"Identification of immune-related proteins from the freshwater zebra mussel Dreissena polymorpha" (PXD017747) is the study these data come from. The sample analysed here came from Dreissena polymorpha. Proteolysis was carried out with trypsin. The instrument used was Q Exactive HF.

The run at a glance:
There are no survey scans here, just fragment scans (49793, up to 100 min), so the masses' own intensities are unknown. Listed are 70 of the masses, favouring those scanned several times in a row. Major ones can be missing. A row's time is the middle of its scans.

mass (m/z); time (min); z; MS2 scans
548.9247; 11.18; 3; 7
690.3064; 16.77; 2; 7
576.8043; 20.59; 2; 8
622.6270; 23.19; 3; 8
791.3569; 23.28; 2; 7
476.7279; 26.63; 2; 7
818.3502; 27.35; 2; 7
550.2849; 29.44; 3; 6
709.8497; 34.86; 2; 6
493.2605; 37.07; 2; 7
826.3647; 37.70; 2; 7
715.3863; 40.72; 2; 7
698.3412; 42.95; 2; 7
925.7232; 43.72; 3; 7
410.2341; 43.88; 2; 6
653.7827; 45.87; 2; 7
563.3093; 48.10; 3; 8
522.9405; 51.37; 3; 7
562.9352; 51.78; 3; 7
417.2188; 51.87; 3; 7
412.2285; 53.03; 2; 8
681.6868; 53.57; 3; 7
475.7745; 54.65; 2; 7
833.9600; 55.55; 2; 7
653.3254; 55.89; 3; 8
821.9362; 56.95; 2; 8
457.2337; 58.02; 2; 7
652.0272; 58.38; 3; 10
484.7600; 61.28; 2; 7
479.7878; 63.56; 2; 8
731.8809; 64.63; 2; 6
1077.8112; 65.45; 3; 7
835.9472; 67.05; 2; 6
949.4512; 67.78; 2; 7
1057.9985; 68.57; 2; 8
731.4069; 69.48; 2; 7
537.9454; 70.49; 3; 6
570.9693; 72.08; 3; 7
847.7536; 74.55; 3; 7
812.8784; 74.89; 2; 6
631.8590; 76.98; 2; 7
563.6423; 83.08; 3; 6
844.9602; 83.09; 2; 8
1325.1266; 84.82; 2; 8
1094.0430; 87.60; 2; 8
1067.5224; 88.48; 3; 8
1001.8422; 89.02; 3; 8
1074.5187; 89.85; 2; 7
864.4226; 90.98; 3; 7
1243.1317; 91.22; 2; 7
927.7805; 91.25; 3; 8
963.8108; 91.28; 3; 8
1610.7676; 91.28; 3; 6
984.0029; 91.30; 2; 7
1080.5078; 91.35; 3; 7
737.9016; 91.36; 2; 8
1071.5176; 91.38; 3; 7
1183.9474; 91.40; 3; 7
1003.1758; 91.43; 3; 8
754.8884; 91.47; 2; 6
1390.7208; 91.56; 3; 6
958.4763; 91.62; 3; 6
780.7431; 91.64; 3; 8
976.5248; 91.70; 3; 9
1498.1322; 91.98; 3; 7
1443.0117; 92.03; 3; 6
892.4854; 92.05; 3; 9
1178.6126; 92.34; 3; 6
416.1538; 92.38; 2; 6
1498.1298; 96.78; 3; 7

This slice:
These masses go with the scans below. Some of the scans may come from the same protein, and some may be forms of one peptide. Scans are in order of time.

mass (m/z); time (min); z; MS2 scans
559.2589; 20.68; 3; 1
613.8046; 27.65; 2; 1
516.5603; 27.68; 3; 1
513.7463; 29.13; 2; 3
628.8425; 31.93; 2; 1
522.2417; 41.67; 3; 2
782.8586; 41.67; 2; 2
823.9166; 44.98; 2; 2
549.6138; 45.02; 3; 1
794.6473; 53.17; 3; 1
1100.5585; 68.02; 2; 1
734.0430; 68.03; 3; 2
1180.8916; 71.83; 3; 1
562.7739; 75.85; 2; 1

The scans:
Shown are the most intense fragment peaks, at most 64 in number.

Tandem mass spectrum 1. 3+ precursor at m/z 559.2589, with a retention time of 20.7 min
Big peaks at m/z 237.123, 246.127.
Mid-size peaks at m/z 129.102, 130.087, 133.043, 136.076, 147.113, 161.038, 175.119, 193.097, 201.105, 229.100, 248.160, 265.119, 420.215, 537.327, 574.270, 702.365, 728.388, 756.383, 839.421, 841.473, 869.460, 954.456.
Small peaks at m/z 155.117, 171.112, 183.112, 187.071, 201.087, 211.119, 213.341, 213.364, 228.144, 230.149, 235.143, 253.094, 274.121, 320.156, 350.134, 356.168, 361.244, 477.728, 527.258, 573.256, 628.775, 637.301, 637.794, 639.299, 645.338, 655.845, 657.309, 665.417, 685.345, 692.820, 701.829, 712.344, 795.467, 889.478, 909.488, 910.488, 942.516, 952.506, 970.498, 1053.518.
Explained peaks:
mz,ion
147.113,y1 +K
645.338,y6
702.365,y7 +G
839.421,y8 +H
420.215,y8^2
954.456,y9 +D
477.728,y9^2
1053.518,y10 +V
527.258,y10^2
637.301,y12^2 +GY
701.829,y13^2 +E
274.121,b2 +C[+57.0215]I
129.102,y1-18
130.087,y1-17
685.345,y7-17
692.820,y13-18^2
133.043,a1
246.127,a2
187.071,EG internal
253.094,DH internal
350.134,EGY internal
136.076,immonium Y
Shortlist:
1. C[+57.0215]IEGYVDHGGNNGRK (confident, 99%)
Source protein: Uncharacterized protein (DPMN_153806, A0A9D4FQK8)

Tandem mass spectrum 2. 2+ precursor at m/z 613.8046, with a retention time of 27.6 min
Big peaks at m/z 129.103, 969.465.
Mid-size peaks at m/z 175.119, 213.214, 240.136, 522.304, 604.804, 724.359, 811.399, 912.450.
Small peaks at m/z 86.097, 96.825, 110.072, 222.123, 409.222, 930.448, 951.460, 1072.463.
Explained peaks:
mz,ion
175.119,y1 +R
409.222,y3 +SF
522.304,y4 +I
724.359,y6 +SD
811.399,y7 +S
912.450,y8 +T
969.465,y9 +G
951.460,y9-18
240.136,b2-18
604.804,p-18^2
86.097,immonium L/I
Shortlist:
1. EKGTSSDISFR (confident, 99%)
Source protein: Uncharacterized protein (DPMN_153806, A0A9D4FQK8)

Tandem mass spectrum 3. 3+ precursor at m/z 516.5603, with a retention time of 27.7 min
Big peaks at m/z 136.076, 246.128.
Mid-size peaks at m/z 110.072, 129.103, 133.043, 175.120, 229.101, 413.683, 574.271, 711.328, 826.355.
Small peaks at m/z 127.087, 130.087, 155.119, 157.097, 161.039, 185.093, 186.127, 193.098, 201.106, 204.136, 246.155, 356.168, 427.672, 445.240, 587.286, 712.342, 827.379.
Compared with scan 1, the neutral mass is about 128.10 Da lighter. Moved by the same mass, divided by the ion's charge: that scan's y7 to 574.271 (y6 here), y8 to 711.328 (y7 here), y8^2 to 356.168 (y7^2 here), y9 to 826.355 (y8 here), y9^2 to 413.683 (y8^2 here).
Explained peaks:
mz,ion
175.120,y1 +R
574.271,y6
711.328,y7 +H
356.168,y7^2
826.355,y8 +D
413.683,y8^2
133.043,a1
246.128,a2
110.072,immonium H
136.076,immonium Y
Shortlist:
1. C[+57.0215]IEGYVDHGGNNGR (probable, 90%)
Source protein: Uncharacterized protein (DPMN_153806, A0A9D4FQK8)

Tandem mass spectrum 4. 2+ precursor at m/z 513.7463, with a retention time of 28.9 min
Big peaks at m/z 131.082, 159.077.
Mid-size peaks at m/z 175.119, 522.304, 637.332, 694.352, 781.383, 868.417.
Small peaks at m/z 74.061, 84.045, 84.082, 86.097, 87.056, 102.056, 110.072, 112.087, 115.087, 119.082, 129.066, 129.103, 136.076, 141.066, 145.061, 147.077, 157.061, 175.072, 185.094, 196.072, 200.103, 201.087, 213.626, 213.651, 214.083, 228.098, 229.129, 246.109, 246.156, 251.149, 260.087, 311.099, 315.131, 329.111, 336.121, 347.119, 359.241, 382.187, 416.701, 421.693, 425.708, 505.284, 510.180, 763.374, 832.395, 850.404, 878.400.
Explained peaks:
mz,ion
175.119,y1 +R
522.304,y4 +ISF
694.352,y5 +D[+57.0215]
781.383,y6 +S
868.417,y7 +S
159.077,b2 +GT
246.109,b3 +S
763.374,y6-18
382.187,y6-18^2
850.404,y7-18
425.708,y7-18^2
141.066,b2-18
228.098,b3-18
315.131,b4-18
131.082,a2
147.077,SS-28 internal
157.061,SS-18 internal
175.072,SS internal
260.087,SD[+57.0215] internal
329.111,SSD[+57.0215]-18 internal
347.119,SSD[+57.0215] internal
74.061,immonium T
86.097,immonium L/I
112.087,immonium R-17
Shortlist:
1. GTSSD[+57.0215]ISFR (likely, 75%)
Source protein: Uncharacterized protein (DPMN_153806, A0A9D4FQK8), if the peptide is right

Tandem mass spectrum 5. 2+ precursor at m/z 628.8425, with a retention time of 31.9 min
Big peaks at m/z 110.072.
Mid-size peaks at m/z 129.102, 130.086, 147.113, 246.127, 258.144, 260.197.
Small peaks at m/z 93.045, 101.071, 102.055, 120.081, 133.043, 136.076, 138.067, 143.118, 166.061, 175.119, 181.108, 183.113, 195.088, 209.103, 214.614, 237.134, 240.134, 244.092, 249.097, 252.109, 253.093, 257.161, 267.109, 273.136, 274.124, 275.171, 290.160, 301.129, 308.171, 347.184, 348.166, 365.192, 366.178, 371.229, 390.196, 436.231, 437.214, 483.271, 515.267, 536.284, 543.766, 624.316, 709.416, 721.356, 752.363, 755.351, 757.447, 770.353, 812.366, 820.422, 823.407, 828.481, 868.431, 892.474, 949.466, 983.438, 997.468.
Explained peaks: no ion series assigned
Shortlist: unidentified

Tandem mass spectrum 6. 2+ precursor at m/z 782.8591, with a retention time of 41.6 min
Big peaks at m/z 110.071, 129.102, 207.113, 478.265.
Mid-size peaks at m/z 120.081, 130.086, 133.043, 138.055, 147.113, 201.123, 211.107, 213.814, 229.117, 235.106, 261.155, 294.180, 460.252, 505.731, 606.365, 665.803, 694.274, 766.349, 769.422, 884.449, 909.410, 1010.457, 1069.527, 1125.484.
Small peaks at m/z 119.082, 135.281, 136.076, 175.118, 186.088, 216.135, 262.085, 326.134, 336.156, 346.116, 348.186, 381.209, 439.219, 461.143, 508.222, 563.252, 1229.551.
Explained peaks:
mz,ion
147.113,y1 +K
294.180,y2 +F
381.209,y3 +S
478.265,y4 +P
606.365,y5 +K
769.422,y6 +Y
884.449,y7 +D
1069.527,y9 +NA
1229.551,y10 +C[+57.0215]
665.803,y11^2 +T
235.106,b2 +SF
336.156,b3 +T
129.102,y1-18
130.086,y1-17
460.252,y4-18
207.113,a2
186.088,NA internal
262.085,TC[+57.0215] internal
346.116,C[+57.0215]NA internal
461.143,C[+57.0215]NAD internal
120.081,immonium F
133.043,immonium C(cam)
136.076,immonium Y
Shortlist:
1. SFTC[+57.0215]NADYKPSFK (confident, 99%)
Source protein: Uncharacterized protein (DPMN_153806, A0A9D4FQK8)

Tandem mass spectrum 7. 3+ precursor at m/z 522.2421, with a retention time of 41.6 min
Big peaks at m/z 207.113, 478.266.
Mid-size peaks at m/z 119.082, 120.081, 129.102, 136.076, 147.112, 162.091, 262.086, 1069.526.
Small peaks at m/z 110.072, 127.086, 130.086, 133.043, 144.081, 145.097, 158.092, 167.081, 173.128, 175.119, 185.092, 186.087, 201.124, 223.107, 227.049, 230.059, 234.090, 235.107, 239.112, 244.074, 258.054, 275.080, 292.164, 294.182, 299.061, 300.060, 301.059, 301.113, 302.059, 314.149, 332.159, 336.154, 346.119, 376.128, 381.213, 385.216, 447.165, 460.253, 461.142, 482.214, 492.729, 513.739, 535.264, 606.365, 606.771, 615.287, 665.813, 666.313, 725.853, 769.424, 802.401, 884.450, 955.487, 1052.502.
The same neutral mass as scan 6, in a different charge state and at about the same time. Shared peaks include that scan's y2, y3, y4, y5, y6, y7, y9 and y11^2.
Explained peaks:
mz,ion
147.112,y1 +K
294.182,y2 +F
381.213,y3 +S
478.266,y4 +P
606.365,y5 +K
769.424,y6 +Y
385.216,y6^2
884.450,y7 +D
955.487,y8 +A
1069.526,y9 +N
535.264,y9^2
615.287,y10^2 +C[+57.0215]
665.813,y11^2 +T
235.107,b2 +SF
336.154,b3 +T
129.102,y1-18
130.086,y1-17
460.253,y4-18
1052.502,y9-17
606.771,y10-17^2
207.113,a2
158.092,NA-28 internal
167.081,PS-18 internal
185.092,PS internal
186.087,NA internal
234.090,TC[+57.0215]-28 internal
244.074,TC[+57.0215]-18 internal
262.086,TC[+57.0215] internal
275.080,C[+57.0215]N internal
292.164,YK internal
301.113,NAD internal
314.149,PSF-18 internal
332.159,PSF internal
346.119,C[+57.0215]NA internal
376.128,TC[+57.0215]N internal
447.165,TC[+57.0215]NA internal
461.142,C[+57.0215]NAD internal
120.081,immonium F
133.043,immonium C(cam)
136.076,immonium Y
666.313,y11^2 isotope
Shortlist:
1. SFTC[+57.0215]NADYKPSFK (confident, 99%)
Source protein: Uncharacterized protein (DPMN_153806, A0A9D4FQK8)

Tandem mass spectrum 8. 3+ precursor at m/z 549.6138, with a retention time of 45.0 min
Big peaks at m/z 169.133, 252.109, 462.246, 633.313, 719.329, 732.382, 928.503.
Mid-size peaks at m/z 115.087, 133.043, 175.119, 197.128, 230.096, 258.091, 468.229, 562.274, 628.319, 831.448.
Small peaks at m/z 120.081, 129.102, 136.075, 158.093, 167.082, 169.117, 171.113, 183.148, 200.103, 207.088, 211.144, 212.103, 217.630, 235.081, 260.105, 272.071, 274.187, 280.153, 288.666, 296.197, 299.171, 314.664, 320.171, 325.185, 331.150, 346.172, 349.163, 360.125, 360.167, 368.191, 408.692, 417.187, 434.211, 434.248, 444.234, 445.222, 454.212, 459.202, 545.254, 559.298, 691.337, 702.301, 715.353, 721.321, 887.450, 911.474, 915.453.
Explained peaks:
mz,ion
175.119,y1 +R
274.187,y2 +V
562.274,y4 +QC[+57.0215]
633.313,y5 +A
732.382,y6 +V
831.448,y7 +V
928.503,y8 +P
252.109,b2 +HN
349.163,b3 +P
462.246,b4 +L
559.298,b5 +P
280.153,b5^2
719.329,b6 +C[+57.0215]
360.167,b6^2
408.692,b7^2 +P
915.453,b8 +V
158.093,y1-17
417.187,y3-17
545.254,y4-17
715.353,y6-17
911.474,y8-17
235.081,b2-17
331.150,b3-18
444.234,b4-18
445.222,b4-17
702.301,b6-17
434.248,a4
691.337,a6
887.450,a8
169.133,PV-28 internal
171.113,VA internal
183.148,PL-28 internal
197.128,PV internal
200.103,AQ internal
211.144,PL internal
212.103,NP internal
230.096,PC[+57.0215]-28 internal
258.091,PC[+57.0215] internal
260.105,C[+57.0215]V internal
296.197,PVV internal
299.171,VAQ internal
325.185,NPL internal
454.212,PC[+57.0215]PV internal
459.202,VAQC[+57.0215] internal
468.229,PLPC[+57.0215] internal
133.043,immonium C(cam)
Shortlist:
1. HNPLPC[+57.0215]PVVAQC[+57.0215]VR (confident, 99%)
Source protein: Uncharacterized protein (DPMN_153806, A0A9D4FQK8)

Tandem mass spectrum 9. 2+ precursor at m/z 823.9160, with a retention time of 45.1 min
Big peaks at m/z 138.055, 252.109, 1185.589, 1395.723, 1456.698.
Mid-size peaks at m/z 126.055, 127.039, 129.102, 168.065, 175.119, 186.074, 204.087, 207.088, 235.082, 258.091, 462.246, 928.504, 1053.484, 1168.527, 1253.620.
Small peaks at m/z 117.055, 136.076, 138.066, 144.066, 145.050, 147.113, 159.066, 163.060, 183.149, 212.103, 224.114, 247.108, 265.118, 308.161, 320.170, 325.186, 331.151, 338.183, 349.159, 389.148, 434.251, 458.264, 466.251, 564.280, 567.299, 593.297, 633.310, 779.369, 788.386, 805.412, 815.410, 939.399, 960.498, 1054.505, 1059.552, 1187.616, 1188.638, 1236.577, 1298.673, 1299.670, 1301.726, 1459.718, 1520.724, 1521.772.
The same neutral mass as scan 8, at another charge and at about the same time. Shared peaks include that scan's b2, b3, b4, y1, y5 and y8.
Explained peaks:
mz,ion
175.119,y1 +R
633.310,y5
928.504,y8 +PVV
1185.589,y10 +PC[+57.0215]
593.297,y10^2
1298.673,y11 +L
1395.723,y12 +P
252.109,b2 +HN
349.159,b3 +P
462.246,b4 +L
235.082,b2-17
331.151,b3-18
224.114,a2
434.251,a4
815.410,p-17^2
212.103,NP internal
258.091,PC[+57.0215] internal
325.186,NPL internal
1299.670,y11 isotope
Shortlist:
1. HNPLPC[+57.0215]PVVAQC[+57.0215]VR (probable, 90%)
Source protein: Uncharacterized protein (DPMN_153806, A0A9D4FQK8)

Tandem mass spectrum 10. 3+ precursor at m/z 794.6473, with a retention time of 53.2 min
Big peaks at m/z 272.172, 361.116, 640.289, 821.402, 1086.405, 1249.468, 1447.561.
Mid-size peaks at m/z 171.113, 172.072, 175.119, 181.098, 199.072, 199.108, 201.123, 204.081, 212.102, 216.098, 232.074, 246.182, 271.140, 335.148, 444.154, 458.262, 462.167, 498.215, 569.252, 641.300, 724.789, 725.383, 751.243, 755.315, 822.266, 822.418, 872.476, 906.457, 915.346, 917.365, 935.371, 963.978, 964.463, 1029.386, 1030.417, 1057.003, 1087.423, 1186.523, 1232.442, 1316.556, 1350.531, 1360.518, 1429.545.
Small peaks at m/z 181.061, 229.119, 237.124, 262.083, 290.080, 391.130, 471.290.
Explained peaks:
mz,ion
175.119,y1 +R
335.148,y2 +C[+57.0215]
498.215,y3 +Y
569.252,y4 +A
640.289,y5 +A
755.315,y6 +D
915.346,y7 +C[+57.0215]
1029.386,y8 +N
1086.405,y9 +G
1249.468,y10 +Y
1350.531,y11 +T
1447.561,y12 +P
232.074,b2 +C[+57.0215]A
361.116,b3 +E
462.167,b4 +T
751.243,b6 +C[+57.0215]E
822.266,b7 +A
935.371,b8 +L
1232.442,y10-17
1429.545,y12-18
444.154,b4-18
917.365,b8-18
204.081,a2
171.113,PT-28 internal
172.072,GN internal
181.098,PT-18 internal
199.108,PT internal
290.080,C[+57.0215]E internal
391.130,ETC[+57.0215] internal
Shortlist:
1. C[+57.0215]AETC[+57.0215]EALPTYGNC[+57.0215]DAAYC[+57.0215]R (confident, 99%)
Source protein: Uncharacterized protein (DPMN_153806, A0A9D4FQK8)

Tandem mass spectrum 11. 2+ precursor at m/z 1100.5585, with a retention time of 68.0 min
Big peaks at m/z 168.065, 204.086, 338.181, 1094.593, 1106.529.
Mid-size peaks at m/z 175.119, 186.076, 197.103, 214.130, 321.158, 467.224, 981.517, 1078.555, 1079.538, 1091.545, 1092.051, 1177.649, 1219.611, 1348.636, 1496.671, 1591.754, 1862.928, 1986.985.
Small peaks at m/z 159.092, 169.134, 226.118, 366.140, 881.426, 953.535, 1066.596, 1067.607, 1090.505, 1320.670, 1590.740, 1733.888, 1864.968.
Explained peaks:
mz,ion
175.119,y1 +R
338.181,y2 +Y
467.224,y3 +E
881.426,y6 +WVE
1106.529,y8 +PQ
1219.611,y9 +I
1348.636,y10 +E
1590.740,y12 +NQ
1986.985,y16
214.130,b2 +GR
981.517,b9
1094.593,b10 +I
1733.888,b15
1862.928,b16 +E
321.158,y2-17
197.103,b2-17
1066.596,a10
1091.545,p-18^2
1092.051,p-17^2
226.118,PQ internal
159.092,immonium W
1067.607,a10 isotope
1591.754,y12 isotope
Shortlist:
1. GRPVTVNQEIPQWVEEYR (confident, 99%)
Source protein: Uncharacterized protein (DPMN_153806, A0A9D4FQK8)

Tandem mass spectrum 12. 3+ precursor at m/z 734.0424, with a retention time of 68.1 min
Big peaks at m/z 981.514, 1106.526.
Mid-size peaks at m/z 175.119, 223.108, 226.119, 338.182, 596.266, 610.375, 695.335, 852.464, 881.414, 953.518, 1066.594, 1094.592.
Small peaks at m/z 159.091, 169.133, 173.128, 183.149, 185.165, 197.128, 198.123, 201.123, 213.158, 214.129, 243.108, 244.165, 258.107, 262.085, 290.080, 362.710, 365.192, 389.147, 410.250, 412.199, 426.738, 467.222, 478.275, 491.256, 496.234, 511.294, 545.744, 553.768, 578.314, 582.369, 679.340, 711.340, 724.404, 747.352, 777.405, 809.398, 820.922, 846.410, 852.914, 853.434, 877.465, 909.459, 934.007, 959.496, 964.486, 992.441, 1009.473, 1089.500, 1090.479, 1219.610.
The same neutral mass as scan 11, at another charge and at about the same time. Shared peaks include scan 11's b9, b10, y1, y2, y3, y6, y8 and y9.
Explained peaks:
mz,ion
175.119,y1 +R
338.182,y2 +Y
467.222,y3 +E
596.266,y4 +E
695.335,y5 +V
881.414,y6 +W
1009.473,y7 +Q
1106.526,y8 +P
553.768,y8^2
1219.610,y9 +I
214.129,b2 +GR
410.250,b4 +PV
511.294,b5 +T
610.375,b6 +V
724.404,b7 +N
362.710,b7^2
852.464,b8 +Q
426.738,b8^2
981.514,b9 +E
491.256,b9^2
1094.592,b10 +I
992.441,y7-17
496.234,y7-18^2
1089.500,y8-17
964.486,b9-17
582.369,a6
953.518,a9
1066.594,a10
169.133,PV-28 internal
173.128,VT-28 internal
197.128,PV internal
198.123,PQ-28 internal
201.123,VT internal
226.119,PQ internal
243.108,NQ internal
258.107,QE internal
412.199,PQW internal
159.091,immonium W
Shortlist:
1. GRPVTVNQEIPQWVEEYR (confident, 99%)
Source protein: Uncharacterized protein (DPMN_153806, A0A9D4FQK8)

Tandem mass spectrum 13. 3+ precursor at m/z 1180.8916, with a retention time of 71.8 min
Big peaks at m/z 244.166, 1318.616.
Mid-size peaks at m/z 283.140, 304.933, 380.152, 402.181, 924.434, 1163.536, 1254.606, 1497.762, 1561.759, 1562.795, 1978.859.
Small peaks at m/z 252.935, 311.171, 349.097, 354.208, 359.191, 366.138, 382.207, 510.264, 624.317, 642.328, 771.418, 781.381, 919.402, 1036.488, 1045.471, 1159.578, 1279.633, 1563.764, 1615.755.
Explained peaks:
mz,ion
244.166,y2 +PK
359.191,y3 +D
924.434,y8
1279.633,y11 +VQQ
1561.759,y14 +PAN
781.381,y14^2
402.181,b3 +LQC[+57.0215]
919.402,b8
1163.536,y10-17
1497.762,y14-64
283.140,PAN internal
349.097,C[+57.0215]MG internal
382.207,PANV internal
510.264,PANVQ internal
642.328,PIGC[+57.0215]TI internal
Shortlist:
1. LQC[+57.0215]MGTEVEC[+57.0215]KPIGC[+57.0215]TIPANVQQGM[+15.9949]TLFDPK picked at isotope +2 (possible, 60%)
Source protein: Uncharacterized protein (DPMN_153806, A0A9D4FQK8), if the peptide is right

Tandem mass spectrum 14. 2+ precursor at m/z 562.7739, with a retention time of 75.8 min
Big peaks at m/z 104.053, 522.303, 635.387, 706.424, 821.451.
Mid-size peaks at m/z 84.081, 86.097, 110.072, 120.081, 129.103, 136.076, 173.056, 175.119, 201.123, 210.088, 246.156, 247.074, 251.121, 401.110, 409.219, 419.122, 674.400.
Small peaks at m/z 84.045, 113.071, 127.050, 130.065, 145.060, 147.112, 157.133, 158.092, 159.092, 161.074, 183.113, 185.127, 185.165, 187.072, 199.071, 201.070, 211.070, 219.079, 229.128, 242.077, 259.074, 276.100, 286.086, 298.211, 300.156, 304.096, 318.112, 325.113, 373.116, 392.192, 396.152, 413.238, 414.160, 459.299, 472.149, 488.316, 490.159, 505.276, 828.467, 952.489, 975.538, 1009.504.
Explained peaks:
mz,ion
175.119,y1 +R
246.156,y2 +A
409.219,y3 +Y
522.303,y4 +L
635.387,y5 +I
706.424,y6 +A
821.451,y7 +D
952.489,y8 +M
1009.504,y9 +G
173.056,b2 +N[+0.9840]G
304.096,b3 +M
419.122,b4 +D
490.159,b5 +A
158.092,y1-17
229.128,y2-17
392.192,y3-17
505.276,y4-17
286.086,b3-18
401.110,b4-18
472.149,b5-18
145.060,a2
276.100,a3
157.133,AI-28 internal
185.127,AI internal
187.072,DA internal
219.079,MD-28 internal
247.074,MD internal
298.211,AIL internal
300.156,DAI internal
318.112,MDA internal
413.238,DAIL internal
86.097,immonium L/I
104.053,immonium M
136.076,immonium Y
Shortlist:
1. N[+0.9840]GMDAILYAR (confident, 99%)
Source protein: Uncharacterized protein (DPMN_153806, A0A9D4FQK8)

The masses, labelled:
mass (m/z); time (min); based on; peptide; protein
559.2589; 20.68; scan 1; C[+57.0215]IEGYVDHGGNNGRK; Uncharacterized protein (A0A9D4FQK8)
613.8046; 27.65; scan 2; EKGTSSDISFR; Uncharacterized protein (A0A9D4FQK8)
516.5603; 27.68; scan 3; C[+57.0215]IEGYVDHGGNNGR; Uncharacterized protein (A0A9D4FQK8)
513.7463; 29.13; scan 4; GTSSD[+57.0215]ISFR (uncertain); Uncharacterized protein (A0A9D4FQK8), if the peptide is right
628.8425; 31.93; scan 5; no label; -
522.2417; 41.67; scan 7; SFTC[+57.0215]NADYKPSFK; Uncharacterized protein (A0A9D4FQK8)
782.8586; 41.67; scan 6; SFTC[+57.0215]NADYKPSFK; Uncharacterized protein (A0A9D4FQK8)
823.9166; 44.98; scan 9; HNPLPC[+57.0215]PVVAQC[+57.0215]VR; Uncharacterized protein (A0A9D4FQK8)
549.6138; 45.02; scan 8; HNPLPC[+57.0215]PVVAQC[+57.0215]VR; Uncharacterized protein (A0A9D4FQK8)
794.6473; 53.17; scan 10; C[+57.0215]AETC[+57.0215]EALPTYGNC[+57.0215]DAAYC[+57.0215]R; Uncharacterized protein (A0A9D4FQK8)
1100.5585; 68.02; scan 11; GRPVTVNQEIPQWVEEYR; Uncharacterized protein (A0A9D4FQK8)
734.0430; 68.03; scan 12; GRPVTVNQEIPQWVEEYR; Uncharacterized protein (A0A9D4FQK8)
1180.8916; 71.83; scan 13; LQC[+57.0215]MGTEVEC[+57.0215]KPIGC[+57.0215]TIPANVQQGM[+15.9949]TLFDPK picked at isotope +2 (uncertain); Uncharacterized protein (A0A9D4FQK8), if the peptide is right
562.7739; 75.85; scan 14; N[+0.9840]GMDAILYAR; Uncharacterized protein (A0A9D4FQK8)

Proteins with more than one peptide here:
- Scans 1, 2, 3, 6, 7, 8, 9, 10, 11, 12 and 14: 8 peptides of Uncharacterized protein (DPMN_153806, A0A9D4FQK8). These scans cover residues 27-49, 258-292, 360-370, 402-419 and 453-466 of its 486 residues. Scans 4 and 13 may belong here too.